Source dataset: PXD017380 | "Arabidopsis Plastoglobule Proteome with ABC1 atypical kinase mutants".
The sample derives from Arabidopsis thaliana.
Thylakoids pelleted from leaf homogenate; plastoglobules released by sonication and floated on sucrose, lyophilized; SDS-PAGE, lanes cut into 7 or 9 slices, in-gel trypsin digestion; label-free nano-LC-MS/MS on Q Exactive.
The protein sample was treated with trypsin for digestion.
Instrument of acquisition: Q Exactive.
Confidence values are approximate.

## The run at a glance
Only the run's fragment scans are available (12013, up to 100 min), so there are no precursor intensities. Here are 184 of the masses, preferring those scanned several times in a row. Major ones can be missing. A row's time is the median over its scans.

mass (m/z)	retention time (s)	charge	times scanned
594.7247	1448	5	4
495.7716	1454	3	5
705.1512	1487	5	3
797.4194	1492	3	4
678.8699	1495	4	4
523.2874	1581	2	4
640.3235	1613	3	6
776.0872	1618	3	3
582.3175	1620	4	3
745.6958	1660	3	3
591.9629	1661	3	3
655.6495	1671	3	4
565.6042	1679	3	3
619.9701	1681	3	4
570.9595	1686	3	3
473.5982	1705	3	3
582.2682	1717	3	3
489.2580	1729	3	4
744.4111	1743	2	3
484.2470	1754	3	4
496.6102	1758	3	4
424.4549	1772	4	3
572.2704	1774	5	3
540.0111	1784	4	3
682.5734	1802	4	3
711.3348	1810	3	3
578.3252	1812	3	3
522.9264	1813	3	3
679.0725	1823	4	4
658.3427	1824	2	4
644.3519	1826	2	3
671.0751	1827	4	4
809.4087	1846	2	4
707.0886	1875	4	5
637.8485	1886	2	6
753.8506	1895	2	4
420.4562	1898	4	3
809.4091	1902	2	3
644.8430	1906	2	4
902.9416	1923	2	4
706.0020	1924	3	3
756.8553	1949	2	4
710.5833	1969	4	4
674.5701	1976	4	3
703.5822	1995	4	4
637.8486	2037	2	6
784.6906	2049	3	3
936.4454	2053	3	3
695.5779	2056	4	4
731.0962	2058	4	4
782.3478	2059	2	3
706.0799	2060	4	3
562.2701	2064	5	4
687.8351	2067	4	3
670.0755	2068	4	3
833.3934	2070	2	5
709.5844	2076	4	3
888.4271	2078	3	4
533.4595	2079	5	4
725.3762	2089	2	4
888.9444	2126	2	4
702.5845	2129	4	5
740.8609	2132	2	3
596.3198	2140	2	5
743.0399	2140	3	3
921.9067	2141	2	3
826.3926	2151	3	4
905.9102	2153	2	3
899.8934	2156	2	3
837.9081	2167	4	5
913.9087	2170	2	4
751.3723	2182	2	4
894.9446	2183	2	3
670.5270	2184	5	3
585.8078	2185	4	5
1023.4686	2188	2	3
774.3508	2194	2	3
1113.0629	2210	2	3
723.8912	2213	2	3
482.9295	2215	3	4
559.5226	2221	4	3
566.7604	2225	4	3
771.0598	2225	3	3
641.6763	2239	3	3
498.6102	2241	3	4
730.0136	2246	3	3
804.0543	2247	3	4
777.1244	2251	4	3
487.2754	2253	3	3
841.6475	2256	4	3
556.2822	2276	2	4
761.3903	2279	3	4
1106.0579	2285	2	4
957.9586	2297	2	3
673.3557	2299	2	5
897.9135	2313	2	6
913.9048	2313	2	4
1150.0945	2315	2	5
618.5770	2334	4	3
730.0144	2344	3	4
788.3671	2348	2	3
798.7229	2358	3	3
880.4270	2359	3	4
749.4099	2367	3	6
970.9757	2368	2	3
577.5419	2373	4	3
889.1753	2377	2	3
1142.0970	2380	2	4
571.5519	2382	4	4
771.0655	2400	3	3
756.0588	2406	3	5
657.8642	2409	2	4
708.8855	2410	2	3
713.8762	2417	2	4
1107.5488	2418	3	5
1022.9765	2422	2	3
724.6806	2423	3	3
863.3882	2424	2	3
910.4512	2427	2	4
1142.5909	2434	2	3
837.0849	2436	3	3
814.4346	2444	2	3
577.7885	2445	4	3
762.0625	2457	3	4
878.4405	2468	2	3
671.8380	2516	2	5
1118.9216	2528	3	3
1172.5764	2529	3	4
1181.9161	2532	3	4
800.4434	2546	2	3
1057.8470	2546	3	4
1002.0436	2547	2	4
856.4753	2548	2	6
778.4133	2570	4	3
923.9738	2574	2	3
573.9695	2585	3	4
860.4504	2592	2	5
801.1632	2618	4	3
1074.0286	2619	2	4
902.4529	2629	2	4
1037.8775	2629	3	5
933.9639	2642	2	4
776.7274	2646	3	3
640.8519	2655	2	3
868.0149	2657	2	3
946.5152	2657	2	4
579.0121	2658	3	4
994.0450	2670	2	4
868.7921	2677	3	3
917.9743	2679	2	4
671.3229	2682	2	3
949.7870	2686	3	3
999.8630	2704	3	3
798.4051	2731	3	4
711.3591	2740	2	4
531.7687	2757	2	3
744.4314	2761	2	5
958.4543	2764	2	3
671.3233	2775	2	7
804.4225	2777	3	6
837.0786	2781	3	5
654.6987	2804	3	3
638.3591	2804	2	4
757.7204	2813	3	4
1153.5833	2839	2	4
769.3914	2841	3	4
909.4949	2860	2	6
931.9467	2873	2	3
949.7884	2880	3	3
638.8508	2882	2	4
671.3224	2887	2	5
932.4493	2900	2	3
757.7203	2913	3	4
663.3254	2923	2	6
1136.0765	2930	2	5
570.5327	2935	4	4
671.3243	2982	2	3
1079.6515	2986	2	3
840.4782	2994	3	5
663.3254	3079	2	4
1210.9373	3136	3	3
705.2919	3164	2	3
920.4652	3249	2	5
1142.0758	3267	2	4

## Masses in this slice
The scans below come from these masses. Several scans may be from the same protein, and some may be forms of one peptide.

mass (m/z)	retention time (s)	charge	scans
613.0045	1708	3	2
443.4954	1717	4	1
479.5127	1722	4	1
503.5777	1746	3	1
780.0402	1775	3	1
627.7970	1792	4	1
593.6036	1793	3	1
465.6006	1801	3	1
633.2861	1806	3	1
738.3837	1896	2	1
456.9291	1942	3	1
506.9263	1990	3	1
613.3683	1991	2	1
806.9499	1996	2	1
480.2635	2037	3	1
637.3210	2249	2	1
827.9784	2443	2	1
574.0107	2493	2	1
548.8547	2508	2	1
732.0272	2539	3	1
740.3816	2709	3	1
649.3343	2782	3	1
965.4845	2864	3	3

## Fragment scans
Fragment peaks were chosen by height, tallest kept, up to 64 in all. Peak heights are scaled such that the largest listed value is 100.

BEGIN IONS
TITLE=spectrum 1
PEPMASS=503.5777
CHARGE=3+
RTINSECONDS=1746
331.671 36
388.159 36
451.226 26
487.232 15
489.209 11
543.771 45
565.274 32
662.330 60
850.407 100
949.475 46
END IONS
Matched peaks:
* 451.23 = y3 +FER
* 565.27 = y4 +N
* 662.33 = y5 +P
* 850.41 = y7 +ST
* 949.48 = y8 +V
* 543.77 = y9++ +H
* 388.16 = internal SYH
* 487.23 = internal SYHV
* 489.21 = internal TSYH
Proposed sequence: ATSYHVSTPNFER - almost certain, 99%
Protein: Calcium-dependent lipid-binding family protein (At1g48090, A0A1P8AMQ1)

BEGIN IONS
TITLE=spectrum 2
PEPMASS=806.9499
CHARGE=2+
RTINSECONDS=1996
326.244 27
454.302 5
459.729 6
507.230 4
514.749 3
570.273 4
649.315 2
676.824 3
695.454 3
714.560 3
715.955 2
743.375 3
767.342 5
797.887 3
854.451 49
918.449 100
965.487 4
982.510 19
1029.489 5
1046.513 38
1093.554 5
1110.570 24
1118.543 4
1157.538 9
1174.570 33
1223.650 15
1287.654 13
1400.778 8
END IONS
Matched peaks:
* 507.23 = y4
* 918.45 = y8
* 459.73 = y8++
* 1046.51 = y9 +Q
* 1174.57 = y10 +Q
* 1287.65 = y11 +L
* 326.24 = b3 +VIL
* 695.45 = b6 +LQQ
* 854.45 = y8-CH4SO
* 982.51 = y9-CH4SO
* 1029.49 = y9-NH3
* 514.75 = y9-H2O++
* 1110.57 = y10-CH4SO
* 1157.54 = y10-NH3
* 1223.65 = y11-CH4SO
Proposed sequence: VILLQQPSNIM[Oxidation]GQR - highly likely, 90%
Protein: Calcium-dependent lipid-binding family protein (At1g48090, A0A1P8AMQ1)

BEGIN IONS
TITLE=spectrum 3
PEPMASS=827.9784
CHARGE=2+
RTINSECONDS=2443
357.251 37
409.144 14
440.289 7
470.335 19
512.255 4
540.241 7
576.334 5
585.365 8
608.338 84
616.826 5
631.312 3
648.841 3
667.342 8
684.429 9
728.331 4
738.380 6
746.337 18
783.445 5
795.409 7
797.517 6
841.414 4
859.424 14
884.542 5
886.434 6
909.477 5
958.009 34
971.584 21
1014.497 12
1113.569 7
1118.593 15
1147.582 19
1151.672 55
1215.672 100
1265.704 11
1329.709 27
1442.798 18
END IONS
Matched peaks:
* 357.25 = y3 +PLK
* 470.34 = y4 +I
* 585.37 = y5 +D
* 684.43 = y6 +V
* 797.52 = y7 +L
* 884.54 = y8 +S
* 971.58 = y9 +S
* 1215.67 = y11 +PM[Oxidation]
* 608.34 = y11++
* 1329.71 = y12 +N
* 1442.80 = y13 +L
* 440.29 = b4
* 1151.67 = y11-CH4SO
* 667.34 = b6-NH3
* 841.41 = b8-NH3
* 631.31 = internal PM[Oxidation]SSLV
Proposed sequence: IVLNPM[Oxidation]SSLVDIPLK - almost certain, 99%
Protein: UDP-glucose:glycoprotein glucosyltransferase (UGGT, Q0WL80)

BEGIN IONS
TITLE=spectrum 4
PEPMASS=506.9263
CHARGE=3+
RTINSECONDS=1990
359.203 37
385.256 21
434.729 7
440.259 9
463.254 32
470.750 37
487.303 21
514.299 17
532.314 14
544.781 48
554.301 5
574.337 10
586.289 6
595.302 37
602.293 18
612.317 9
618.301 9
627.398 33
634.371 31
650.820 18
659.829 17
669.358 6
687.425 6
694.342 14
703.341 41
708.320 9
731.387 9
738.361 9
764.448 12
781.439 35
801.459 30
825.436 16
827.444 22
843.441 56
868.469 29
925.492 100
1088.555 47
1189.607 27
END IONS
Matched peaks:
* 359.20 = y3 +PSR
* 487.30 = y4 +K
* 634.37 = y5 +F
* 781.44 = y6 +F
* 868.47 = y7 +S
* 925.49 = y8 +G
* 463.25 = y8++
* 1088.56 = y9 +Y
* 544.78 = y9++
* 1189.61 = y10 +T
* 595.30 = y10++
* 659.83 = y11++ +E
* 703.34 = y12++ +S
* 586.29 = y10-H2O++
* 650.82 = y11-H2O++
* 694.34 = y12-H2O++
Proposed sequence: LSETYGSFFKPSR - almost certain, 99%
Protein: Peroxisomal fatty acid beta-oxidation multifunctional protein AIM1 (AIM1, Q9ZPI6)

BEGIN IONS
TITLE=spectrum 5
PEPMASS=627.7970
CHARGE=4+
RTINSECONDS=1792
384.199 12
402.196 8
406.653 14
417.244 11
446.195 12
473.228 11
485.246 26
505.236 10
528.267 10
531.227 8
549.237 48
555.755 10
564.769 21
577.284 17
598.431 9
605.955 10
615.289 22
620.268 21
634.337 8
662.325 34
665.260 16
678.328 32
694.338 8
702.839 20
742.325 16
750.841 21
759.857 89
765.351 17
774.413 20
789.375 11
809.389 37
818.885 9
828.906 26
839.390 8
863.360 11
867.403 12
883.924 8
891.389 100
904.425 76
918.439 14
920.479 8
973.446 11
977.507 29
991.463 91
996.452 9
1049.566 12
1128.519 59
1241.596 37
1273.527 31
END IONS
Matched peaks:
* 577.28 = y5
* 678.33 = y6 +T
* 904.43 = y8 +PE
* 991.46 = y9 +S
* 1128.52 = y10 +H
* 564.77 = y10++
* 1241.60 = y11 +L
* 702.84 = y12++ +Y
* 759.86 = y13++ +N
* 809.39 = y14++ +V
* 402.20 = b4
* 549.24 = b5 +M[Oxidation]
* 662.33 = b6 +L
* 891.39 = b8 +ND
* 446.20 = b8++
* 473.23 = y4-NH3
* 789.38 = y7-H2O
* 555.76 = y10-H2O++
* 531.23 = b5-H2O
* 973.45 = b9-NH3
* 750.84 = b13-NH3++
Proposed sequence: KGESM[Oxidation]LNDVNYLHSPETSEDVK - almost certain, 99%
Protein: UDP-glucose:glycoprotein glucosyltransferase (UGGT, Q0WL80)

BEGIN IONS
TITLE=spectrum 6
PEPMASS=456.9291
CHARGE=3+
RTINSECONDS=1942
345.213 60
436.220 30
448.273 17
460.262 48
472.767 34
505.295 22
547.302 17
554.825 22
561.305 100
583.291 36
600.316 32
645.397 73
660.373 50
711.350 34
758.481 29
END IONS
Matched peaks:
* 645.40 = y6
* 758.48 = y7 +L
* 448.27 = y8++ +H
* 505.30 = y9++ +N
* 554.83 = y10++ +V
* 561.31 = b10++
* 547.30 = b5-CH4SO
Proposed sequence: M[Oxidation]LVNHLGLNLTK - almost certain, 99%
Protein: Probable inactive ATP-dependent zinc metalloprotease FTSHI 5, chloroplastic (FTSHI5, F4J3N2)

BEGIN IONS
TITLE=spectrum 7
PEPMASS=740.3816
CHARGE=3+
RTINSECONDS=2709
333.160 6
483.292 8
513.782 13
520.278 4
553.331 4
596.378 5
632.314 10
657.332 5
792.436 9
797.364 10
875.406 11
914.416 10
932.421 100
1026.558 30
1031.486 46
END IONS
Matched peaks:
* 632.31 = y5
* 875.41 = y7 +NE
* 932.42 = y8 +G
* 1031.49 = y9 +V
* 483.29 = b5
* 596.38 = b6 +L
* 914.42 = y8-H2O
Proposed sequence: LNLAALIFANM[Oxidation]VGNENTQNR - highly likely, 90%
Protein: Transducin/WD40 repeat-like superfamily protein (TWD40-1, F4J0P2)

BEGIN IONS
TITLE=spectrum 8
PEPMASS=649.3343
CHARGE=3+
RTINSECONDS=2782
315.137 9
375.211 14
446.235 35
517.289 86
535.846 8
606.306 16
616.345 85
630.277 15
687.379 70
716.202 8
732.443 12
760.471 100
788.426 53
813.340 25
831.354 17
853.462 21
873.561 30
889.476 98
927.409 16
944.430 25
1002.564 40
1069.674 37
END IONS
Matched peaks:
* 446.24 = y4
* 616.35 = y6 +VA
* 687.38 = y7 +A
* 788.43 = y8 +T
* 889.48 = y9 +T
* 1002.56 = y10 +I
* 630.28 = b6
* 831.35 = b8 +NS
* 944.43 = b9 +L
* 813.34 = b8-H2O
* 927.41 = b9-NH3
Proposed sequence: AENSDLNSLITTAVAAAER - highly likely, 90%
Protein: Nuclear pore complex protein NUP133 (NUP133, F4IGA5)

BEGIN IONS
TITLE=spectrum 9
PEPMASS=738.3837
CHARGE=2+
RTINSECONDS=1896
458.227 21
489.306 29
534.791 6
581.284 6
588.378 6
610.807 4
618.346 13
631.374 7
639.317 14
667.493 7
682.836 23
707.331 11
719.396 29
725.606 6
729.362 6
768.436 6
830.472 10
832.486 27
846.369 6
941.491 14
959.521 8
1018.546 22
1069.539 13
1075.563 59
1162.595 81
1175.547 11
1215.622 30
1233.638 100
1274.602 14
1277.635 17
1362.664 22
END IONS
Matched peaks:
* 489.31 = y4
* 618.35 = y5 +E
* 719.40 = y6 +T
* 832.49 = y7 +L
* 1018.55 = y9 +GE
* 1075.56 = y10 +G
* 1162.60 = y11 +S
* 1233.64 = y12 +A
* 1362.66 = y13 +E
* 458.23 = b5
* 1215.62 = y12-H2O
Proposed sequence: IEASGGELTETLQK - almost certain, 99%
Protein: Pentatricopeptide repeat-containing protein At5g04810, chloroplastic (PPR4, Q0WMY5)

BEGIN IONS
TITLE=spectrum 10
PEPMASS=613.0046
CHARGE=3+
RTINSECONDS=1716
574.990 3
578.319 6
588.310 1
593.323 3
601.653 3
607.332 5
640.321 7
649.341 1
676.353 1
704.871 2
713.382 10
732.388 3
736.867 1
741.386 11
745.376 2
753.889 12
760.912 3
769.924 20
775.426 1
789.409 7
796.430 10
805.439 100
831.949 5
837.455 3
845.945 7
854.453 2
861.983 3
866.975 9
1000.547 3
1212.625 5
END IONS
Matched peaks:
* 1000.55 = y9
* 1212.63 = y11 +PD
* 713.38 = y13++ +GR
* 769.92 = y14++ +I
* 805.44 = y15++ +A
* 861.98 = y16++ +I
* 574.99 = y16+++
* 837.46 = b8
* 753.89 = b14++
* 789.41 = b15++ +A
* 845.95 = b16++ +L
* 676.35 = y12-NH3++
* 704.87 = y13-NH3++
* 760.91 = y14-H2O++
* 796.43 = y15-H2O++
* 745.38 = b14-NH3++
* 607.33 = precursor-NH3+++
Proposed sequence: NIAIGRPDEATRPDALK - almost certain, 99%
Protein: Aquaporin TIP1-1 (TIP1-1, P25818)

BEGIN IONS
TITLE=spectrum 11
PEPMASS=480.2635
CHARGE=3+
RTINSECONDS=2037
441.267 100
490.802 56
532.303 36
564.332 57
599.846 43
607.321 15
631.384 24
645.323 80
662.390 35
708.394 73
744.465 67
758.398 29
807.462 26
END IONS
Matched peaks:
* 631.38 = y5
* 744.47 = y6 +L
* 441.27 = y7++ +H
* 490.80 = y8++ +V
* 564.33 = y9++ +F
* 599.85 = y10++ +A
Proposed sequence: [Gln->pyro-Glu]-QEAFVHLQDLKK - almost certain, 99%
Protein: F9H16.4 protein (F9H16.4, Q9SYP0)

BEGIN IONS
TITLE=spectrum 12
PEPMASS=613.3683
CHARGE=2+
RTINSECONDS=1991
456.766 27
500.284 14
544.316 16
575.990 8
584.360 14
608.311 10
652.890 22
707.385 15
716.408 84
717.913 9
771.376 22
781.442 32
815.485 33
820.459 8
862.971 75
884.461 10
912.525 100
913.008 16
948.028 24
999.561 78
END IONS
Matched peaks:
* 544.32 = y4
* 716.41 = y6 +TA
* 815.49 = y7 +V
* 912.53 = y8 +P
* 456.77 = y8++
* 999.56 = y9 +S
* 500.28 = y9++
Proposed sequence: LLSPVTAQLQR - almost certain, 99%
Protein: Uncharacterized protein AT4g30990 (F6I18.100, O65551)

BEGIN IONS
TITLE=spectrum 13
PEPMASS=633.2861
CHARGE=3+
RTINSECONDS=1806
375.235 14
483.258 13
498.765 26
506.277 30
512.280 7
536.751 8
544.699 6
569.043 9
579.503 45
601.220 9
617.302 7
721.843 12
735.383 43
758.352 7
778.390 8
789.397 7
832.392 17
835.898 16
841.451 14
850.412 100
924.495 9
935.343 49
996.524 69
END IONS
Matched peaks:
* 375.24 = y3 +SIR
* 506.28 = y4 +M
* 735.38 = y6 +TQ
* 850.41 = y7 +D
* 601.22 = b6
* 935.34 = b9 +YNG
* 617.30 = y5-NH3
* 832.39 = y7-H2O
Proposed sequence: SSSSHDYNGIDTQMSIR - highly likely, 90%
Protein: Calcium-dependent lipid-binding family protein (At1g48090, A0A1P8AMQ1)

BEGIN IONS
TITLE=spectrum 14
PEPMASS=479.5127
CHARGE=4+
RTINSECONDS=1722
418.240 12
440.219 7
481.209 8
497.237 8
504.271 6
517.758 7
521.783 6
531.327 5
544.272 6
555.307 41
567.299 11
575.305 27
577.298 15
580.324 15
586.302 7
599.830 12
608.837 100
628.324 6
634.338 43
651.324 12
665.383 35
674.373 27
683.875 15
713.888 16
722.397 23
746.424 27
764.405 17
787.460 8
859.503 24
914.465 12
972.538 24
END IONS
Matched peaks:
* 418.24 = y3 +DKR
* 531.33 = y4 +I
* 746.42 = y6 +NT
* 859.50 = y7 +L
* 580.32 = y10++ +GDK
* 608.84 = y11++ +G
* 665.38 = y12++ +L
* 722.40 = y13++ +N
* 599.83 = y11-H2O++
* 713.89 = y13-NH3++
Proposed sequence: ALESANLGGDKLNTIDKR - highly likely, 90%
Protein: 3-oxoacyl-[acyl-carrier-protein] synthase I, chloroplastic (KAS1, P52410)
Probably co-isolated: AVSAHNALVAEVEK [z=3] - y4 504.27, y5 575.31, b7 651.32, y6 674.37, b8 764.41, y7 787.46, y9 972.54

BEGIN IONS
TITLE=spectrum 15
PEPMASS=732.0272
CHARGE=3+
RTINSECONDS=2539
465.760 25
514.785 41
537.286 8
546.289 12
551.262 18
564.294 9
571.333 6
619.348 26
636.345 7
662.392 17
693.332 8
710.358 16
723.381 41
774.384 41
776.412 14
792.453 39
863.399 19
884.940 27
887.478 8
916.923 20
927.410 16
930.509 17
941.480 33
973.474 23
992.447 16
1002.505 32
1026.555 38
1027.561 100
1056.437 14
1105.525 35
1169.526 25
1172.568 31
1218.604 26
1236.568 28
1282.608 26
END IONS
Matched peaks:
* 564.29 = y4
* 693.33 = y5 +E
* 927.41 = y7 +SM[Oxidation]
* 1056.44 = y8 +E
* 1169.53 = y9 +L
* 1282.61 = y10 +L
* 916.92 = y15++
* 973.47 = y16++ +L
* 863.40 = y7-CH4SO
* 992.45 = y8-CH4SO
* 1105.53 = y9-CH4SO
* 1218.60 = y10-CH4SO
* 884.94 = y15-CH4SO++
* 941.48 = y16-CH4SO++
Proposed sequence: TFLGQDLHLLESM[Oxidation]EFNQR - highly likely, 90%
Protein: UDP-glucose:glycoprotein glucosyltransferase (UGGT, Q0WL80)

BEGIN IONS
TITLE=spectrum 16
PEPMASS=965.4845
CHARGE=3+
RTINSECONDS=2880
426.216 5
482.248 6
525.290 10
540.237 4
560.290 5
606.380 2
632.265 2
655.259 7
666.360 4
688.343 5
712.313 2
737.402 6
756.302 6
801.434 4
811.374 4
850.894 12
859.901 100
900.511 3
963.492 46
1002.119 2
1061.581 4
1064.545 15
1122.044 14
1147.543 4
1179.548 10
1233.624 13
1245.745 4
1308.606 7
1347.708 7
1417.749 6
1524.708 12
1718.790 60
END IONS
Matched peaks: -
Proposed sequence: unassigned

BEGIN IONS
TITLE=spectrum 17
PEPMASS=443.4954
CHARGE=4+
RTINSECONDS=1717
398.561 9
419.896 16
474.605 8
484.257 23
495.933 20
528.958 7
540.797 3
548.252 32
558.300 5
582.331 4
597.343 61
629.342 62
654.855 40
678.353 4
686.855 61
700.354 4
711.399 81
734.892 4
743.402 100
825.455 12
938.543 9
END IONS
Matched peaks:
* 548.25 = y4
* 629.34 = y10++
* 419.90 = y10+++
* 686.86 = y11++ +D
* 743.40 = y12++ +L
* 495.93 = y12+++
* 528.96 = y13+++ +V
* 597.34 = y10-CH4SO++
* 654.86 = y11-CH4SO++
* 711.40 = y12-CH4SO++
Proposed sequence: VSVLDIRPNTKPEM[Oxidation]R - highly likely, 90%
Protein: Calcium-dependent lipid-binding family protein (At1g48090, A0A1P8AMQ1)

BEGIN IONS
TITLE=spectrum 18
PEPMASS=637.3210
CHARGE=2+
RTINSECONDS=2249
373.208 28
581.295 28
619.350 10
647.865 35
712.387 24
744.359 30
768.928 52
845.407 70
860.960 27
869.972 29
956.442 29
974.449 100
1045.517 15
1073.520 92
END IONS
Matched peaks:
* 581.30 = y5
* 744.36 = y6 +Y
* 845.41 = y7 +T
* 974.45 = y8 +E
* 1073.52 = y9 +V
* 956.44 = y8-H2O
Proposed sequence: SLVETYFESAK - almost certain, 99%
Protein: UPF0496 protein At3g28290 (At3g28290, P0DI78)

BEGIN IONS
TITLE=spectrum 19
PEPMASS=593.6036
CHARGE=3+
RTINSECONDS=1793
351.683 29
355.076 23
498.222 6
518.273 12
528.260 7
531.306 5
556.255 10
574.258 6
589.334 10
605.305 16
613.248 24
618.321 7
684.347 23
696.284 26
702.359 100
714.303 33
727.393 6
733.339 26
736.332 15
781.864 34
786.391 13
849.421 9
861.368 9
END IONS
Matched peaks:
* 518.27 = y4
* 605.31 = y5 +S
* 702.36 = y6 +P
* 351.68 = y6++
* 849.42 = y7 +F
* 733.34 = y13++
* 781.86 = y14++ +P
* 498.22 = b5
* 714.30 = b7 +ES
* 684.35 = y6-H2O
* 696.28 = b7-H2O
* 556.26 = internal PSSFH
* 613.25 = internal PPSESD
Proposed sequence: ESPPSESDTFPSSFHK - almost certain, 99%
Protein: Transmembrane protein (DUF2215) (NEMP_B, F4K567)

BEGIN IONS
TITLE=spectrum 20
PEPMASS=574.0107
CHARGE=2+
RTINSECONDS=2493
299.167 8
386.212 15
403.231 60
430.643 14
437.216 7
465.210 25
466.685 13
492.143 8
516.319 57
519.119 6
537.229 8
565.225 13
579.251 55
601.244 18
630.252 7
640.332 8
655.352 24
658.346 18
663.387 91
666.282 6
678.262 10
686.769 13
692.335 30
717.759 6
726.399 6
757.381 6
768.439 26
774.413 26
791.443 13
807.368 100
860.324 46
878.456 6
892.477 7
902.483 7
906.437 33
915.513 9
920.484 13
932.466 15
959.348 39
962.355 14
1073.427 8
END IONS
Matched peaks: -
Proposed sequence: no reliable match

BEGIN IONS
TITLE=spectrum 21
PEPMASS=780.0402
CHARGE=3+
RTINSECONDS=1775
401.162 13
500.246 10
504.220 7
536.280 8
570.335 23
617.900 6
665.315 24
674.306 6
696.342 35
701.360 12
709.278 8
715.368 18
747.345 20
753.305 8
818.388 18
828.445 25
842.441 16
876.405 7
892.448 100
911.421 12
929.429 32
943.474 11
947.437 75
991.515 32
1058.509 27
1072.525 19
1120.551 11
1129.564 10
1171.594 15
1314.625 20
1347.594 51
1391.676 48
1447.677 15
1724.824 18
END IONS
Matched peaks:
* 536.28 = y4
* 665.32 = y5 +E
* 892.45 = y7 +LN
* 991.52 = y8 +V
* 1120.55 = y9 +E
* 1391.68 = y12 +PSS
* 696.34 = y12++
* 911.42 = y16++
* 747.35 = b7
* 818.39 = b8 +A
* 947.44 = b9 +E
* 1347.59 = b13
* 674.31 = b13++
* 715.37 = y6-CH4SO
* 828.45 = y7-CH4SO
* 929.43 = b9-H2O
Proposed sequence: AKETSTEAEPSSEVLNEM[Oxidation]IEK - highly likely, 90%
Protein: Acetyl-coenzyme A carboxylase carboxyl transferase subunit alpha, chloroplastic (CAC3, Q9LD43)

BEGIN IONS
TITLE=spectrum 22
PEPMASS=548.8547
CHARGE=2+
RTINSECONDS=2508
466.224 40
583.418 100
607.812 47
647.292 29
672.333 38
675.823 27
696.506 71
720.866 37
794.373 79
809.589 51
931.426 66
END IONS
Matched peaks:
* 583.42 = y5
* 696.51 = y6 +L
* 809.59 = y7 +I
Proposed sequence: ASEILPLLLK - highly likely, 90%
Protein: Uncharacterized protein AT4g30990 (F6I18.100, O65551)

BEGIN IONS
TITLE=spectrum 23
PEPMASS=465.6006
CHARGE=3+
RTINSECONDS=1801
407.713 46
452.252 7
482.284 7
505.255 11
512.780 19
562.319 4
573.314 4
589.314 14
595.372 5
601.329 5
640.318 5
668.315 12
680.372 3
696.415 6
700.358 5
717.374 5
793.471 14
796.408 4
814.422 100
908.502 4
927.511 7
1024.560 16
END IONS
Matched peaks:
* 452.25 = y4
* 589.31 = y5 +H
* 717.37 = y6 +Q
* 814.42 = y7 +P
* 407.71 = y7++
* 927.51 = y8 +L
* 1024.56 = y9 +P
* 512.78 = y9++
* 562.32 = y10++ +V
* 505.26 = internal PQHAA
* 573.31 = internal PLPQH
* 668.32 = internal PQHAAY
Proposed sequence: TGLVPLPQHAAYK - almost certain, 99%
Protein: UPF0496 protein At3g28290 (At3g28290, P0DI78)
Probably co-isolated: LLEEDPTLVHAR [z=3] - y4 482.28, y5 595.37, y6 696.42, y7 793.47, y8 908.50

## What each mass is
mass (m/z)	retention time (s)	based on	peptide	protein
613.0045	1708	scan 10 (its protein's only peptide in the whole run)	NIAIGRPDEATRPDALK	TIP1-1 (rests on one peptide)
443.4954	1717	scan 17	VSVLDIRPNTKPEM[Oxidation]R	Calcium-dependent lipid-binding family protein (A0A1P8AMQ1)
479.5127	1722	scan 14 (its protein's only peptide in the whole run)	ALESANLGGDKLNTIDKR	KAS1 (rests on one peptide)
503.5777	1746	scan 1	ATSYHVSTPNFER	Calcium-dependent lipid-binding family protein (A0A1P8AMQ1)
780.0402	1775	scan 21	AKETSTEAEPSSEVLNEM[Oxidation]IEK	CAC3
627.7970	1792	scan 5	KGESM[Oxidation]LNDVNYLHSPETSEDVK	UGGT
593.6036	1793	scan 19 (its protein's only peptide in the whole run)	ESPPSESDTFPSSFHK	Transmembrane protein (DUF2215) (F4K567) (rests on one peptide)
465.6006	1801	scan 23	TGLVPLPQHAAYK	At3g28290
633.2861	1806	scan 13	SSSSHDYNGIDTQMSIR	Calcium-dependent lipid-binding family protein (A0A1P8AMQ1)
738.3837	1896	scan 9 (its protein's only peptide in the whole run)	IEASGGELTETLQK	PPR4 (rests on one peptide)
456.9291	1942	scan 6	M[Oxidation]LVNHLGLNLTK	FTSHI5
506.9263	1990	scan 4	LSETYGSFFKPSR	AIM1
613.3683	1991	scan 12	LLSPVTAQLQR	F6I18.100
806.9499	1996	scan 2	VILLQQPSNIM[Oxidation]GQR	Calcium-dependent lipid-binding family protein (A0A1P8AMQ1)
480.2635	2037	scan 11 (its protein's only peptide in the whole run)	[Gln->pyro-Glu]-QEAFVHLQDLKK	F9H16.4 (rests on one peptide)
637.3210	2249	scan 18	SLVETYFESAK	At3g28290
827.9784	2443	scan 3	IVLNPM[Oxidation]SSLVDIPLK	UGGT
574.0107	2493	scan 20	unknown	-
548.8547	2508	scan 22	ASEILPLLLK	F6I18.100
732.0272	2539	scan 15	TFLGQDLHLLESM[Oxidation]EFNQR	UGGT
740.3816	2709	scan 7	LNLAALIFANM[Oxidation]VGNENTQNR	TWD40-1
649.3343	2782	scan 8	AENSDLNSLITTAVAAAER	NUP133
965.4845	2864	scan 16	unknown	-

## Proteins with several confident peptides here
- Scans 1, 2, 13 and 17: 4 peptides of Calcium-dependent lipid-binding family protein (At1g48090, A0A1P8AMQ1). These scans cover residues 1205-1221, 1669-1683, 2287-2299 and 4027-4040 of its 4173 residues.
- Scans 3, 5 and 15: 3 peptides of UDP-glucose:glycoprotein glucosyltransferase (UGGT, Q0WL80). These scans cover residues 741-762, 928-945 and 1046-1060 of its 1613 residues.
- Scans 12 and 22: 2 peptides of Uncharacterized protein AT4g30990 (F6I18.100, O65551). These scans cover residues 788-797 and 1751-1761 of its 2895 residues.
- Scans 18 and 23: 2 peptides of UPF0496 protein At3g28290 (At3g28290, P0DI78). These scans cover residues 52-64 and 96-106 of its 385 residues.